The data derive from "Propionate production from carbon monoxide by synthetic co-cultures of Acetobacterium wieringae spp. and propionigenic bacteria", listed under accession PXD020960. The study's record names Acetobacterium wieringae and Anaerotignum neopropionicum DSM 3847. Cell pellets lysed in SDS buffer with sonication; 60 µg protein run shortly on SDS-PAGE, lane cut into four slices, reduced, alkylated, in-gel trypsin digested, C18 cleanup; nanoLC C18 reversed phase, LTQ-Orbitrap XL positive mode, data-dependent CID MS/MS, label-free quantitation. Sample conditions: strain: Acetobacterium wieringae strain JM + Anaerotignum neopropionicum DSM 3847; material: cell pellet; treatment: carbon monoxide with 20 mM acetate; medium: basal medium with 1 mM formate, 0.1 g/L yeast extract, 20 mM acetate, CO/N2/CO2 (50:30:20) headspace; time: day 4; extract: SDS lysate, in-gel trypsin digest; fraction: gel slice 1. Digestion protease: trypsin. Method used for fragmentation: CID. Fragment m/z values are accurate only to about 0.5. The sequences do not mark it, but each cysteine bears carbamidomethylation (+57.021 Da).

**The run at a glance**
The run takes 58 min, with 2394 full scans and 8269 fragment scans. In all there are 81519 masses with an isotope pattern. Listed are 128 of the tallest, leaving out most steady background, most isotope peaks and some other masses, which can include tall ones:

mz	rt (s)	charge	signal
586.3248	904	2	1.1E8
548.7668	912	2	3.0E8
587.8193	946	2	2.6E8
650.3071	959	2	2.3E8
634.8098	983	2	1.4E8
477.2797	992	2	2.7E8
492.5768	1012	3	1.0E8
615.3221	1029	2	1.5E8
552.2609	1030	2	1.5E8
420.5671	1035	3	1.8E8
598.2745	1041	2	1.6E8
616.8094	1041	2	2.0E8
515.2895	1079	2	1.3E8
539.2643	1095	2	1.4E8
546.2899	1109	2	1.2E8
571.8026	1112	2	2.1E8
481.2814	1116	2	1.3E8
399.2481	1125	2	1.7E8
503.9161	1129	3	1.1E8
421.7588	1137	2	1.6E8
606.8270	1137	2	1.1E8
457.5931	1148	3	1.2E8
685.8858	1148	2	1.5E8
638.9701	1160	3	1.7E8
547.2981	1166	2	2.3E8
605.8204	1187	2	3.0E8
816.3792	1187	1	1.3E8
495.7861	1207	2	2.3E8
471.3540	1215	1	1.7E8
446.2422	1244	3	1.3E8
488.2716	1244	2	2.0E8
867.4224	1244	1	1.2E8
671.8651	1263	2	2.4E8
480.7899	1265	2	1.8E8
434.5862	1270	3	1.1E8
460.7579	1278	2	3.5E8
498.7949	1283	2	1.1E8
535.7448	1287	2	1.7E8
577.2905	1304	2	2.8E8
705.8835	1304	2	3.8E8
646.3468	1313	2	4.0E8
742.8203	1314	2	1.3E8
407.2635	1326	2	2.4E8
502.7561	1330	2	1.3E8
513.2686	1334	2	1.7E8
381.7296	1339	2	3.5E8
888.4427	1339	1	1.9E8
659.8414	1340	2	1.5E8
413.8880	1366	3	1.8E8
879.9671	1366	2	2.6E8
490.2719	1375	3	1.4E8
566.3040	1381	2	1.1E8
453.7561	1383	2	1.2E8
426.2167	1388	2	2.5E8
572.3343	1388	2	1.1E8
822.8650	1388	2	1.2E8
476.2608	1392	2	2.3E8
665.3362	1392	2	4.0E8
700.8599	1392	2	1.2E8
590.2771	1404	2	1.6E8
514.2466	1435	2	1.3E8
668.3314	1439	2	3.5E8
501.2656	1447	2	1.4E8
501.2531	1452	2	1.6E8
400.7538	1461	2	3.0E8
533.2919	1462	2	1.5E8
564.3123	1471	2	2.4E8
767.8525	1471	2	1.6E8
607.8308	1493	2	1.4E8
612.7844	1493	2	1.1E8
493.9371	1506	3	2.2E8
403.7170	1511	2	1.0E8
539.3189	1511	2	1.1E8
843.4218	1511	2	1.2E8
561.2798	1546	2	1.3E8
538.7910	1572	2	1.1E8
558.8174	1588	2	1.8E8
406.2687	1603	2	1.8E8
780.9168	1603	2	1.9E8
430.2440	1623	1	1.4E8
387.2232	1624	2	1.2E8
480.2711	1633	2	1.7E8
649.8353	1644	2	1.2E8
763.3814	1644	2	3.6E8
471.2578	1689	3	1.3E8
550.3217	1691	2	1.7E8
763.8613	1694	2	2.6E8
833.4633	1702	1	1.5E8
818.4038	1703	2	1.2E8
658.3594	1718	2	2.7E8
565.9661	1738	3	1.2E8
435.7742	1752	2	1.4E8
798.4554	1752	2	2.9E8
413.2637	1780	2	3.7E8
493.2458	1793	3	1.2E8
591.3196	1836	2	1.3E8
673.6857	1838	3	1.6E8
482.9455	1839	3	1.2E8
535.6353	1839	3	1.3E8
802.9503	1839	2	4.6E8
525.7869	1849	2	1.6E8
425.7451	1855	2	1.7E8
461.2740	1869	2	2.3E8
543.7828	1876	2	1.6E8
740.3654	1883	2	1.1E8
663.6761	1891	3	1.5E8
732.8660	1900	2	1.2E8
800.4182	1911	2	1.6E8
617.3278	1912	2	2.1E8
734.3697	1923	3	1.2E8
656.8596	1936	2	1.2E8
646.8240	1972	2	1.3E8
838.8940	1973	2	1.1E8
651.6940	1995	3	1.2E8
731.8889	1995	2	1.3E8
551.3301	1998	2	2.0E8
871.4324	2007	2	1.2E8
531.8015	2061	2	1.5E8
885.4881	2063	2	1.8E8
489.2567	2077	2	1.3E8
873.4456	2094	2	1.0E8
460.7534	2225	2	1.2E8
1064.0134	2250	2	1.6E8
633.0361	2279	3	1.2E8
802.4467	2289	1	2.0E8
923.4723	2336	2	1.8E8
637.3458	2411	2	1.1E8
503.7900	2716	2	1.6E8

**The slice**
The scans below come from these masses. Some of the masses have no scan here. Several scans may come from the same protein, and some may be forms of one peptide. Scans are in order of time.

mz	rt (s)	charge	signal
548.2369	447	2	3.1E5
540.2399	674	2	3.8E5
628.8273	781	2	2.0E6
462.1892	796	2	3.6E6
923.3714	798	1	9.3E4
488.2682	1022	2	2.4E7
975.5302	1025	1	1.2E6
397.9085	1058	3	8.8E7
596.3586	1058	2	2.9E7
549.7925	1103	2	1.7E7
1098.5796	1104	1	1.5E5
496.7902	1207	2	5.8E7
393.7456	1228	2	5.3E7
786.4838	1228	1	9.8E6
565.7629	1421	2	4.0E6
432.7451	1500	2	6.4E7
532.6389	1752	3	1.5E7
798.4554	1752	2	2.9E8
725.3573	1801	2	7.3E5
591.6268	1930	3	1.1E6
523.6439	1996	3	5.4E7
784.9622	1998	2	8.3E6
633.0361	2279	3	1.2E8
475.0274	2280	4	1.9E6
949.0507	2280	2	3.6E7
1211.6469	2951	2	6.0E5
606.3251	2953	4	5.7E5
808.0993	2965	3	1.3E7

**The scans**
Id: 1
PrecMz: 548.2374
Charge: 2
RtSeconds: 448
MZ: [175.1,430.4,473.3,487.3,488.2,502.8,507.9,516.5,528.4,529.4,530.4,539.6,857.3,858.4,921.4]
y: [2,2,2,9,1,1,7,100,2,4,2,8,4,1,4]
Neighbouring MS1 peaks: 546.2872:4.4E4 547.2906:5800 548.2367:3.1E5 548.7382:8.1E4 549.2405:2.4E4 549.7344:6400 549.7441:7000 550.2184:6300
Match: RCIDM(+15.99)NDR
ID confidence: fairly confident, 90%
Marked peaks:
y1 175.1

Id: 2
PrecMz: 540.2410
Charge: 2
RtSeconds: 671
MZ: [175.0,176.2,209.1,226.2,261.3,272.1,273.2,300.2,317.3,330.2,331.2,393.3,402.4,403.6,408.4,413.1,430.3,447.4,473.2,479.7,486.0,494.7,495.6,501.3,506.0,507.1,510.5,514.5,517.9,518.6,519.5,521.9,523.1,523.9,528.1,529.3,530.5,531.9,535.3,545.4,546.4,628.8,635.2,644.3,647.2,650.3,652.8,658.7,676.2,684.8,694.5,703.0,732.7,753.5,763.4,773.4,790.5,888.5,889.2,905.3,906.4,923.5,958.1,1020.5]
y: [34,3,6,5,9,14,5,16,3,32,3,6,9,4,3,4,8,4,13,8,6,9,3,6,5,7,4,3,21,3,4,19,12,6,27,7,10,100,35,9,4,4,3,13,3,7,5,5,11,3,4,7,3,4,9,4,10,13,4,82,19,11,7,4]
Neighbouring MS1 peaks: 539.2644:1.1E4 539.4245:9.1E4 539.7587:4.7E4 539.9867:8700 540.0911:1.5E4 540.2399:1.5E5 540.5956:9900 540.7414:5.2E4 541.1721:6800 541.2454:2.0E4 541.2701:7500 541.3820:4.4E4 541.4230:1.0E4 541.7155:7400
Match: RCIDMNDR
ID confidence: confident, 99%
Marked peaks:
b7 905.3
y4 535.3
y1 175.0
b4-NH3 528.1
b7+i 906.4
b2-NH3 300.2
y2-H2O 272.1
b7-NH3 888.5
y7 923.5
b5 676.2
b6 790.5
a3 402.4
b4 545.4
y6 763.4
b3 430.3
b4-NH3+i 529.3
y5 650.3
b4+i 546.4
b3-NH3 413.1
b6-NH3 773.4
b2 317.3

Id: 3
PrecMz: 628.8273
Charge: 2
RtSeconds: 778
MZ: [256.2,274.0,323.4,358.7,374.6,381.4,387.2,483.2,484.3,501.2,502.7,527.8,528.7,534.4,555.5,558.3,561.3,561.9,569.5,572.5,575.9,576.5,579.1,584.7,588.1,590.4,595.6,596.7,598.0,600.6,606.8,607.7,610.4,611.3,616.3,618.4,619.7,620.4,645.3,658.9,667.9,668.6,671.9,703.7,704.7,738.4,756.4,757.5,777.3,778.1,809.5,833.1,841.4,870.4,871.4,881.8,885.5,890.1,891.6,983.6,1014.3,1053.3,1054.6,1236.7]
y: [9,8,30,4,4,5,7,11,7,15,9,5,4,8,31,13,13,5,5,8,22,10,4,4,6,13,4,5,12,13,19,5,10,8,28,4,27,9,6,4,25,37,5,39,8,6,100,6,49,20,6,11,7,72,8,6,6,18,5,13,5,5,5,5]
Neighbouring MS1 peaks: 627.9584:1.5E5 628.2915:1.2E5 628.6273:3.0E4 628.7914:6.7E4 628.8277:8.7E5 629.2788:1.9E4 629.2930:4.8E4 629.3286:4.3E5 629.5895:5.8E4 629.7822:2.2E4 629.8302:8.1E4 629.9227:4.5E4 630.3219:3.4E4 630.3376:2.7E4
Match: TTAINPTPAGEGK
ID confidence: confident, 99%
Marked peaks:
y8 756.4
y9 870.4
precursor-H2O²⁺ 619.7
b5 501.2
y6 558.3
y10 983.6
b5-H2O 483.2
b3-H2O 256.2
b3 274.0
y9+i 871.4
b4 387.2
y8+i 757.5
y8-H2O 738.4
b11 1053.3
y11 1054.6
y11²⁺ 527.8

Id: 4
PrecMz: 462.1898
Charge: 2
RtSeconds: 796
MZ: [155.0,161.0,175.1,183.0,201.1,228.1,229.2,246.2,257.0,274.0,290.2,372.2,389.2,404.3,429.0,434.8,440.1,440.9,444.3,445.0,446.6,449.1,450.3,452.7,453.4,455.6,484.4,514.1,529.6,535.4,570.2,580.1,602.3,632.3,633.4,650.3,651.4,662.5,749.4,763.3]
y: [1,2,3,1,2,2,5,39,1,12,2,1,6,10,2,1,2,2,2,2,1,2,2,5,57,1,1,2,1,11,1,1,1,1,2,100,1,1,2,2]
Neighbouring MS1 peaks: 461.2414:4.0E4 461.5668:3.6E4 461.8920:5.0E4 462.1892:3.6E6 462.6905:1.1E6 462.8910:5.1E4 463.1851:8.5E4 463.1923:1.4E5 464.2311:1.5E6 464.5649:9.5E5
Against scan 2, this peptide measures about 156.10 Da lighter. Recurring here: scan 2's y1, y4 and y5. Moved by the same mass: that scan's b3 to 274.0 (b2 here), b4 to 389.2 (b3 here).
Match: CIDMNDR
ID confidence: confident, 99%
Marked peaks:
y5 650.3
precursor-H2O²⁺ 453.4
a2 246.2
b2 274.0
y4 535.4
y3 404.3
b3 389.2
y1 175.1
y2 290.2
y5+i 651.4

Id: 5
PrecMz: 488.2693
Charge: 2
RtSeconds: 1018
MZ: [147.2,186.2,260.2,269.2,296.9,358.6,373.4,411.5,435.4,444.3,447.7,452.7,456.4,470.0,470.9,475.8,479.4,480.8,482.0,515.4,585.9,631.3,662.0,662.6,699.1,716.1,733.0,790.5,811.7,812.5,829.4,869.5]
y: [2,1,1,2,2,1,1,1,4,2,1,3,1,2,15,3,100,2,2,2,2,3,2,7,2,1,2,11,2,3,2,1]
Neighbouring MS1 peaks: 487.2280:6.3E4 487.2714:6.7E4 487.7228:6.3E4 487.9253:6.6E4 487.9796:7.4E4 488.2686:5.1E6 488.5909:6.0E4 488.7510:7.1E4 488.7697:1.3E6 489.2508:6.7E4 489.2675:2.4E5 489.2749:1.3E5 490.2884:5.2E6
Match: ANGAM(+15.99)AALLK
ID confidence: confident, 99%
Marked peaks:
precursor-H2O²⁺ 479.4
y8 790.5
y6 662.6
b9-NH3 812.5
y9²⁺ 452.7
b9 829.4
y5 515.4
y4 444.3
y1 147.2
y3 373.4
y2 260.2

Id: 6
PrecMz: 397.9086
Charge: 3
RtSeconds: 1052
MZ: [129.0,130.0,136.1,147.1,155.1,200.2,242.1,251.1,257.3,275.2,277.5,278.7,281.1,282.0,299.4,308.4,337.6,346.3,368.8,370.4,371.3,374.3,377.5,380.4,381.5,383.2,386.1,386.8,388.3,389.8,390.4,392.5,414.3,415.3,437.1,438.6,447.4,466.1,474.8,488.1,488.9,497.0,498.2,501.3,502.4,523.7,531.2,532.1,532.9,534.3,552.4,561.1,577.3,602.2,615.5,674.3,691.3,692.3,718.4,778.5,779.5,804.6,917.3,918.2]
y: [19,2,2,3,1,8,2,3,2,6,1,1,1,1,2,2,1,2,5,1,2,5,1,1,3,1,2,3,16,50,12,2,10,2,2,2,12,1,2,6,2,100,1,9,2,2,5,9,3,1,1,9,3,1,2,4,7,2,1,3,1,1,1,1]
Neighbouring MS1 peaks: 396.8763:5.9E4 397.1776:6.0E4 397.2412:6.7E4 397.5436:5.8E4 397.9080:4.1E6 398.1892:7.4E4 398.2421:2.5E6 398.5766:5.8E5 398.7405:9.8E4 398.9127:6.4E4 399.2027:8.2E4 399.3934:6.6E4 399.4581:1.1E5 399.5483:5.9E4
Match: AKVDYNLLKK
ID confidence: confident, 99%
Marked peaks:
y8²⁺ 497.0
y6²⁺ 389.8
y1-H2O 129.0
y3 388.3
y7²⁺ 447.4
b4 414.3
y9²⁺ 561.1
y4 501.3
b2 200.2
b6 691.3
y2 275.2
y6 778.5
b5 577.3
y1 147.1
y4²⁺ 251.1
b6²⁺ 346.3
y5 615.5
y5²⁺ 308.4
b6+i 692.3
y4+i 502.4
b4+i 415.3
y6+i 779.5

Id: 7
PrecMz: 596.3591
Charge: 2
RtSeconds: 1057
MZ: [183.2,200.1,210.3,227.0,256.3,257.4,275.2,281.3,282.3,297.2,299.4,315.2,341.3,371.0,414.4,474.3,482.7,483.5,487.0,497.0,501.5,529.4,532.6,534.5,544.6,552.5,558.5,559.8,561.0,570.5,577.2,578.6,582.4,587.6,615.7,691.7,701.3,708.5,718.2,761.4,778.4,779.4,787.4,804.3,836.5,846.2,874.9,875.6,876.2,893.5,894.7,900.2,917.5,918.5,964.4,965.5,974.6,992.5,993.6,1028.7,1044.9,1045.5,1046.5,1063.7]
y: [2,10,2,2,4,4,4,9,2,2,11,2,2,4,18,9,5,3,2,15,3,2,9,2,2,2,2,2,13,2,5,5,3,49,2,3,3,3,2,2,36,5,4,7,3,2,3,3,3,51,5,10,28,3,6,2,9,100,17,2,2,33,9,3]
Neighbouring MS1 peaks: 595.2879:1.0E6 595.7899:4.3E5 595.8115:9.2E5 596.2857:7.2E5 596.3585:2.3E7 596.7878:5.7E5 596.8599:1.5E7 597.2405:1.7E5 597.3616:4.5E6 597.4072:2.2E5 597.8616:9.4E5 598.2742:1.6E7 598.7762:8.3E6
Same neutral mass as scan 6, in a different charge state and at about the same time. Shared peaks include that scan's b2, b4, b5, y2, y4, y6, y8²⁺ and y9²⁺.
Match: AKVDYNLLKK
ID confidence: confident, 99%
Marked peaks:
y8 992.5
y7 893.5
precursor-H2O²⁺ 587.6
y6 778.4
b9 1045.5
b8 917.5
b4 414.4
y8+i 993.6
y8²⁺ 497.0
y9²⁺ 561.0
b3 299.4
b2 200.1
b9+i 1046.5
b3-H2O 281.3
y8-H2O 974.6
b7 804.3
b5 577.2
y6+i 779.4
y7+i 894.7
b7-NH3 787.4
y2 275.2
y7-H2O 875.6
y4 501.5
b8+i 918.5
y6-NH3 761.4

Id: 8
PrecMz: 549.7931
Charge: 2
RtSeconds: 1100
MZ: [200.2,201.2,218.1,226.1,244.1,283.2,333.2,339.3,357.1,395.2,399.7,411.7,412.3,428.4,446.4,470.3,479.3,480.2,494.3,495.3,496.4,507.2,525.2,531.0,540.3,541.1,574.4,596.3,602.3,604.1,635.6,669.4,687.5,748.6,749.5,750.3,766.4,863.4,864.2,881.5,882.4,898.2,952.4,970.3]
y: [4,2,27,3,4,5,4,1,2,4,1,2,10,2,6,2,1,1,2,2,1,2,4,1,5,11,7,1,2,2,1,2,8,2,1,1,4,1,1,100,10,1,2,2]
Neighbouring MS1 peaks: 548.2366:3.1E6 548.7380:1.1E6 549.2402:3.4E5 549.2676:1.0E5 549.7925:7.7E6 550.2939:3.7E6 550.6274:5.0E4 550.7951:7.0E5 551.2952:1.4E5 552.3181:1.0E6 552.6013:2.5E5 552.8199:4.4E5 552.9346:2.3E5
Match: (-17.03)-QGNELKIDAK
ID confidence: confident, 99%
Marked peaks:
b8 881.5
y2 218.1
precursor-H2O²⁺ 541.1
b4 412.3
b8+i 882.4
y6 687.5
y5 574.4
y4 446.4
b3 283.2
y2-H2O 200.2
b4-NH3 395.2
y3 333.2
b5 525.2
b7 766.4
b7-H2O 748.6
y6-H2O 669.4
b9 952.4

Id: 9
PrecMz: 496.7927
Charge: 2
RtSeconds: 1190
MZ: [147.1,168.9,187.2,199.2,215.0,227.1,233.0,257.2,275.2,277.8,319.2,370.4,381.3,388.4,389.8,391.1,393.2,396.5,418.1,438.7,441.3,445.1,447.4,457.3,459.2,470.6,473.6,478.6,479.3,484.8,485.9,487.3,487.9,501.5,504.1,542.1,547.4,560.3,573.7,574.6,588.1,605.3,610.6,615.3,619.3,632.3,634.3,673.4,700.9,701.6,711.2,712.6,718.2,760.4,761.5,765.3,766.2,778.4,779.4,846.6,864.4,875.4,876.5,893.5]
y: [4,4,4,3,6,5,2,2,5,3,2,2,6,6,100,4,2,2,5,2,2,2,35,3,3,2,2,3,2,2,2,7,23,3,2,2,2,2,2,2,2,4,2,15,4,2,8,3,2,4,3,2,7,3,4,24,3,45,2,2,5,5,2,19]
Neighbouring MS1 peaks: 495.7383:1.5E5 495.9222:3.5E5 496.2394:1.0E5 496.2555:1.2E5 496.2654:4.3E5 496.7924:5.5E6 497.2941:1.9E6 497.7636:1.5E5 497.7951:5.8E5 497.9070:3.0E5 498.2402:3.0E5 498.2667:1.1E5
Relative to scan 7, the neutral mass is about 199.13 Da lighter. The peaks in common include scan 7's y2, y6 and y7. Moved by the same mass: scan 7's b4 to 215.0 (b2 here), b7 to 605.3 (b5 here), b9 to 846.6 (b7 here).
Match: VDYNLLKK
ID confidence: confident, 99%
Marked peaks:
y6²⁺ 389.8
y6 778.4
y7²⁺ 447.4
precursor-H2O²⁺ 487.9
y7 893.5
y5 615.3
b2 215.0
y3 388.4
y2 275.2
y7-H2O 875.4
y1 147.1
a2 187.2
b5 605.3
y6-NH3 761.5
y6-H2O 760.4
b7 846.6
y6+i 779.4

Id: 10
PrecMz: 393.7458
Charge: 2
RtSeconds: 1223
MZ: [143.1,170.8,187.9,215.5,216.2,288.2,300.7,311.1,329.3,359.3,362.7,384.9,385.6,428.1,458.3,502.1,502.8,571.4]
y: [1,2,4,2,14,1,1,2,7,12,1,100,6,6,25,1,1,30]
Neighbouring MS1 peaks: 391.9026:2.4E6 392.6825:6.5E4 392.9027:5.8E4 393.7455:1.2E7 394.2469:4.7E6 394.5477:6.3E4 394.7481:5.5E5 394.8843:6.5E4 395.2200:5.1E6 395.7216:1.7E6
Match: NTLVALR
ID confidence: confident, 99%
Marked peaks:
precursor-H2O²⁺ 384.9
y5 571.4
y4 458.3
b2 216.2
y3 359.3
b3 329.3
b3-H2O 311.1

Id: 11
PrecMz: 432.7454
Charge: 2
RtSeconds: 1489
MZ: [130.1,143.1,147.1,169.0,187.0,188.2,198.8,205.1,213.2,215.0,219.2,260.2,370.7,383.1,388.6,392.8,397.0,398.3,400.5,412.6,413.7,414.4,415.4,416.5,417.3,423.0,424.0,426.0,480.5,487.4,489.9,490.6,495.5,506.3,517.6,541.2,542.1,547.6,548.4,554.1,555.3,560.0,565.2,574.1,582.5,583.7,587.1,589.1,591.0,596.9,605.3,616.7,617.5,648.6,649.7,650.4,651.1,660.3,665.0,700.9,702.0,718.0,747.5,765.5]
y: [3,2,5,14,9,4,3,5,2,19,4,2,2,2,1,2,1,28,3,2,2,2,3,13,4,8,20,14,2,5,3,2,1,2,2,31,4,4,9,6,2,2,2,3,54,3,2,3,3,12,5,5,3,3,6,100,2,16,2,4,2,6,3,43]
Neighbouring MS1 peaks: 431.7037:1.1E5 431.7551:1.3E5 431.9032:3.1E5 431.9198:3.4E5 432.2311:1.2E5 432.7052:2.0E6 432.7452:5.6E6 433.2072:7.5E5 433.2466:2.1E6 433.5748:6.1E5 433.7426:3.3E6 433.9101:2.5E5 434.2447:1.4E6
Against scan 9, the neutral mass is about 128.09 Da lighter. Shared peaks include that scan's b2, b5 and y1. Shifted by that mass: that scan's y3 to 260.2 (y2 here), y5 to 487.4 (y4 here), y6 to 650.4 (y5 here), y7 to 765.5 (y6 here).
Match: VDYNLLK
ID confidence: leaning, 65%
Marked peaks:
y5 650.4
y6 765.5
precursor-H2O²⁺ 424.0
b2 215.0
a2 187.0
y4 487.4
b5 605.3
y1 147.1
y6-H2O 747.5
y1-NH3 130.1
y2 260.2

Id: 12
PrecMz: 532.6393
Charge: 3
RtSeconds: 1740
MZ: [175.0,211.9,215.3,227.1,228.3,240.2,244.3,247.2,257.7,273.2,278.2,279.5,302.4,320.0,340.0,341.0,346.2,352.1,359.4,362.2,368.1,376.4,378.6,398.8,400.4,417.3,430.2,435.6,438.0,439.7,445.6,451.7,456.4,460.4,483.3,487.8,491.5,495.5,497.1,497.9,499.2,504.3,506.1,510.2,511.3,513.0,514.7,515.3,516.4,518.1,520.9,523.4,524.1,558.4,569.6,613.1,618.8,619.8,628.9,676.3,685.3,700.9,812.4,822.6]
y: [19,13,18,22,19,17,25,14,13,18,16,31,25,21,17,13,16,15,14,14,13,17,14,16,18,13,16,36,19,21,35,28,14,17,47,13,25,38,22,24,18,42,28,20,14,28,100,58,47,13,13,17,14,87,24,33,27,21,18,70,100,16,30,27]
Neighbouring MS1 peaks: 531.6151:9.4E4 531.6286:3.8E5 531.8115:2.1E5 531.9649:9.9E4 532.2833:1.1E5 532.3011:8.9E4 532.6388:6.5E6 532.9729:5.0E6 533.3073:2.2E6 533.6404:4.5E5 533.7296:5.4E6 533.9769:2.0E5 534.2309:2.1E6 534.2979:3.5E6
Match: LILTTAINPTPAGEGK
ID confidence: fairly confident, 90%
Marked peaks:
y14²⁺ 685.3
y6 558.4
y9²⁺ 435.6
y6²⁺ 279.5
b2 227.1
y13²⁺ 628.9
b3 340.0
y8²⁺ 378.6

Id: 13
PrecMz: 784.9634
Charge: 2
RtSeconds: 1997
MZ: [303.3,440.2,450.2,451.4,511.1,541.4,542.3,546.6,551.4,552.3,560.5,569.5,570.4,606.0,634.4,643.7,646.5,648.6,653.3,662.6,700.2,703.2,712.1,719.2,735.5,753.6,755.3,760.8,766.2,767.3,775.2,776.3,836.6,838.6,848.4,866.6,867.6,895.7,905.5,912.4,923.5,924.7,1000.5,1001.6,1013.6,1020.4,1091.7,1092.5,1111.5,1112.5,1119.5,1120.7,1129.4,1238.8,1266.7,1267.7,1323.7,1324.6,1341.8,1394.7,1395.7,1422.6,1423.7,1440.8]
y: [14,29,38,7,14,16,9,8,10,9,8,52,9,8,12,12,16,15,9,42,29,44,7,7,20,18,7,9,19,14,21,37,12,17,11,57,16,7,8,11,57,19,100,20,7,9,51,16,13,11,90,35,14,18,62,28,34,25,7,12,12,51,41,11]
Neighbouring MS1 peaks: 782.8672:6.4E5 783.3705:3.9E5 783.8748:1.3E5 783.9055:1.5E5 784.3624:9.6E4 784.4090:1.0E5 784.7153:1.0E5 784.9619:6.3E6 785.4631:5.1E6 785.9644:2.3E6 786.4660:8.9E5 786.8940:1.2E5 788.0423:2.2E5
Match: VALREPSLGPVFGVK
ID confidence: confident, 99%
Marked peaks:
y10 1000.5
b11 1119.5
b12 1266.7
b8 866.6
b9 923.5
b5 569.5
b14 1422.6
y7 703.2
b13²⁺ 662.6
b14+i 1423.7
y4 450.2
precursor-H2O²⁺ 776.3
b11+i 1120.7
b13 1323.7
y13²⁺ 700.2
b4 440.2
b12+i 1267.7
b13+i 1324.6
y14²⁺ or b7-H2O 735.5
y10+i 1001.6
b7 753.6
b8+i 867.6
y6 646.5
a5 541.4
y11 1129.4
y3 303.3
y11-H2O 1111.5
a14 1394.7
y11-H2O+i 1112.5
b8-H2O 848.4
b5-H2O 551.4
b5+i 570.4
b10 1020.4
b11²⁺ 560.5
b9-H2O 905.5
b14²⁺ 712.1
y4+i 451.4

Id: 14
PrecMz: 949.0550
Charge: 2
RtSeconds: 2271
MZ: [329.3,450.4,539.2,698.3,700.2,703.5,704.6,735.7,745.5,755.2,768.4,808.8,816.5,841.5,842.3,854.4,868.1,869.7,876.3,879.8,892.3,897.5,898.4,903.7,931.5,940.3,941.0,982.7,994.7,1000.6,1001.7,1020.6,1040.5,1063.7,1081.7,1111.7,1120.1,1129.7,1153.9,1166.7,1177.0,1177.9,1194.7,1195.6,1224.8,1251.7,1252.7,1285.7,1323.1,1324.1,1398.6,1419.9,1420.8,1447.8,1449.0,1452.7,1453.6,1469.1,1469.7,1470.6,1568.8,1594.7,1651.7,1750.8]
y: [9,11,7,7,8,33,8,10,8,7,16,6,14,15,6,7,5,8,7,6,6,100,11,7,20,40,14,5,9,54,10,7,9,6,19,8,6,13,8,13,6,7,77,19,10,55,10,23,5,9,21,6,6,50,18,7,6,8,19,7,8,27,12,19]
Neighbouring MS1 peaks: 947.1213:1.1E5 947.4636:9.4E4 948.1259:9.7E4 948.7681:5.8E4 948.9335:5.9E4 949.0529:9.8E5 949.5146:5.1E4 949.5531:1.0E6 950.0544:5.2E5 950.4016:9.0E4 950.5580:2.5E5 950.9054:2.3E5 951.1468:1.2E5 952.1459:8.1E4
Compared with scan 13, this peptide measures about 328.18 Da heavier. Recurring here: that scan's y4, y7, y10 and y11. Moved by the same mass: that scan's b4 to 768.4 (b7 here), b5 to 897.5 (b8 here), b7 to 1081.7 (b10 here), b8 to 1194.7 (b11 here), b9 to 1251.7 (b12 here).
Match: NTLVALREPSLGPVFGVK
ID confidence: confident, 99%
Marked peaks:
b8 897.5
b11 1194.7
b12 1251.7
y10 1000.6
b14 1447.8
precursor-H2O²⁺ 940.3
y7 703.5
y12 1285.7
b10 1081.7
y14 1469.7
b11+i 1195.6
b14+i 1449.0
b7 768.4
y16²⁺ 841.5
precursor-NH3²⁺ 941.0
y8 816.5
y11 1129.7
a11 1166.7
b8+i 898.4
y4 450.4
y14²⁺ 735.7
b12+i 1252.7
y10+i 1001.7
b9 994.7
b3 329.3
y11-H2O 1111.7
y15 1568.8
y7+i 704.6
y14+i 1470.6
a14 1419.9
y17²⁺ 892.3

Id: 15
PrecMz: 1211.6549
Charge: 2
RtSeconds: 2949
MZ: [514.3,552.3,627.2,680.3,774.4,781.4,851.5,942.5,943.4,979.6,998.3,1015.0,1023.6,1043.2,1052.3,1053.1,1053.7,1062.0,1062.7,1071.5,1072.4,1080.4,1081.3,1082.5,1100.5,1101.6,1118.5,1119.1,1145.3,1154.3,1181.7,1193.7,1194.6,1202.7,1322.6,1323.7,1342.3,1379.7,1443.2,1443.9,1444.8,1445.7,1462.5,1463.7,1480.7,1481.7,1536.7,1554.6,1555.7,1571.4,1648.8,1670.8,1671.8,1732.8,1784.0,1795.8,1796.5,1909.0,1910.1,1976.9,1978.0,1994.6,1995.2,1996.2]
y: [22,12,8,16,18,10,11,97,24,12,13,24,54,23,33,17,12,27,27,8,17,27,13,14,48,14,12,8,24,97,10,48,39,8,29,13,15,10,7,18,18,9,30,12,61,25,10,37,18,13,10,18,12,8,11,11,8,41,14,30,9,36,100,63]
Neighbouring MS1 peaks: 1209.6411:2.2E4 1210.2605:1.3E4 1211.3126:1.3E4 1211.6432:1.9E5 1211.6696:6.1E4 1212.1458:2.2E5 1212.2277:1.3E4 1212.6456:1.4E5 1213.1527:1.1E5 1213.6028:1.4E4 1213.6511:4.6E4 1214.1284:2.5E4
Match: DALKPNLVQTLEGTPAFIHGGPF
ID confidence: fairly confident, 90%
Marked peaks:
y19 1995.2
y22²⁺ 1154.3
y9 942.5
y19+i 1996.2
b14 1480.7
b19²⁺ 1023.6
y11 1100.5
b11 1193.7
b18 1909.0
b11+i 1194.6
b20²⁺ 1052.3
b12 1322.6
b10 1080.4
y20²⁺ 1062.0
b14+i 1481.7
y22-H2O²⁺ 1145.3
y9+i 943.4
y5 514.3
y14+i 1444.8
y7 774.4
y14 1443.9
y16 1670.8
b18+i 1910.1
y11+i 1101.6
y11-H2O 1082.5
y19²⁺ 998.3
b10+i 1081.3
b12+i 1323.7
b9 979.6
y16+i 1671.8
b8 851.5
y17 1784.0
b17 1795.8
b16 1648.8
b13 1379.7
precursor-H2O²⁺ 1202.7
y6 627.2
b21-H2O²⁺ 1071.5

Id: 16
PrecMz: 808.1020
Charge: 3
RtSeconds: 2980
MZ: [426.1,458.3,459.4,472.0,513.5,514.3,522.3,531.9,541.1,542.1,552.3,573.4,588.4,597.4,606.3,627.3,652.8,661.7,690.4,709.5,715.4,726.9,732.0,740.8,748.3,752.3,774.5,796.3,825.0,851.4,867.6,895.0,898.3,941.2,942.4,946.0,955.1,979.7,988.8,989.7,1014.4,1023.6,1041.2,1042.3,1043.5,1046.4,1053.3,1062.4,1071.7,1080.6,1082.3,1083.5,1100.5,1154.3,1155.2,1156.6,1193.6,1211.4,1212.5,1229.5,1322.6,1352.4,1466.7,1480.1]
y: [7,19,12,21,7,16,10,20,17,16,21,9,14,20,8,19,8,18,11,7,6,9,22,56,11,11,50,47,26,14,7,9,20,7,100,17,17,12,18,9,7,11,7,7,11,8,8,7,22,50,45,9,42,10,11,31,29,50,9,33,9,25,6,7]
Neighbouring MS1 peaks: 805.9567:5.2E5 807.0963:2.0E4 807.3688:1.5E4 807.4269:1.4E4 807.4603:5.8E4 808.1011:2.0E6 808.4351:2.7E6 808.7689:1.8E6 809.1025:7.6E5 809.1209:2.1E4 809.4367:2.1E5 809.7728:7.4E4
Same neutral mass as scan 15, at another charge. The peaks in common include that scan's b12, b19²⁺, y5, y6, y7, y9, y11 and y22²⁺.
Match: DALKPNLVQTLEGTPAFIHGGPF
ID confidence: confident, 99%
Marked peaks:
y9 942.4
b14²⁺ 740.8
b21²⁺ or b10 1080.6
y7 774.5
y11 1100.5
y12 1229.5
b11 1193.6
b16²⁺ 825.0
b14-H2O²⁺ 732.0
b21-H2O²⁺ 1071.7
y9²⁺ 472.0
b11²⁺ 597.4
y6 627.3
b12²⁺ 661.7
b18-H2O²⁺ 946.0
b10²⁺ 541.1
b18²⁺ 955.1
y5 514.3
b11-H2O²⁺ 588.4
b8 851.4
b19²⁺ 1023.6
b13²⁺ 690.4
y10 1043.5
b7 752.3
y10²⁺ 522.3
y22²⁺ 1154.3
b12 1322.6
y12-H2O²⁺ 606.3
b12-H2O²⁺ 652.8
y20-H2O²⁺ 1053.3
b8²⁺ 426.1
b19-H2O²⁺ 1014.4

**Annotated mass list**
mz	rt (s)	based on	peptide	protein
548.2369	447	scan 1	RCIDM(+15.99)NDR	fhs
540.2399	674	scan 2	RCIDMNDR	fhs
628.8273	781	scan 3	TTAINPTPAGEGK	fhs
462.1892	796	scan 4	CIDMNDR	fhs
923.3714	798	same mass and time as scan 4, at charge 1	CIDMNDR	fhs
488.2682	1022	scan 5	ANGAM(+15.99)AALLK	fhs
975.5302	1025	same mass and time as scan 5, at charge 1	ANGAM(+15.99)AALLK	fhs
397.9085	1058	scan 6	AKVDYNLLKK	fhs
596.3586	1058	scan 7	AKVDYNLLKK	fhs
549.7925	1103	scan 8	(-17.03)-QGNELKIDAK	fhs
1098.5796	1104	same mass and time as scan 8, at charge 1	(-17.03)-QGNELKIDAK	fhs
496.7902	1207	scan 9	VDYNLLKK	fhs
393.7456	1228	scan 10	NTLVALR	fhs
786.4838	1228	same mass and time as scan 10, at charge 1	NTLVALR	fhs
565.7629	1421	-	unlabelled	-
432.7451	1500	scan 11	VDYNLLK (uncertain)	fhs, if the peptide is right
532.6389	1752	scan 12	LILTTAINPTPAGEGK	fhs
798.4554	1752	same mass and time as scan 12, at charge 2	LILTTAINPTPAGEGK	fhs
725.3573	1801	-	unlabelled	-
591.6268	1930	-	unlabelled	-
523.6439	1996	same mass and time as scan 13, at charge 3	VALREPSLGPVFGVK	fhs
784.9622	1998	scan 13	VALREPSLGPVFGVK	fhs
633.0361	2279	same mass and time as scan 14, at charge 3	NTLVALREPSLGPVFGVK	fhs
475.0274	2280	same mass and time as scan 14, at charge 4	NTLVALREPSLGPVFGVK	fhs
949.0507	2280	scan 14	NTLVALREPSLGPVFGVK	fhs
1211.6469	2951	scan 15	DALKPNLVQTLEGTPAFIHGGPF	fhs
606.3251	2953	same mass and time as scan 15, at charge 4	DALKPNLVQTLEGTPAFIHGGPF	fhs
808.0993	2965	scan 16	DALKPNLVQTLEGTPAFIHGGPF	fhs

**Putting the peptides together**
- Scans 1, 2, 3, 4, 5, 6, 7, 8, 9, 10, 12, 13, 14, 15 and 16: 12 peptides of Formate--tetrahydrofolate ligase (fhs, A0ABY6HCB1). These scans cover residues 40-49, 57-72, 89-106, 151-160, 166-173 and 241-273 of its 558 residues. Scan 11 may belong here too.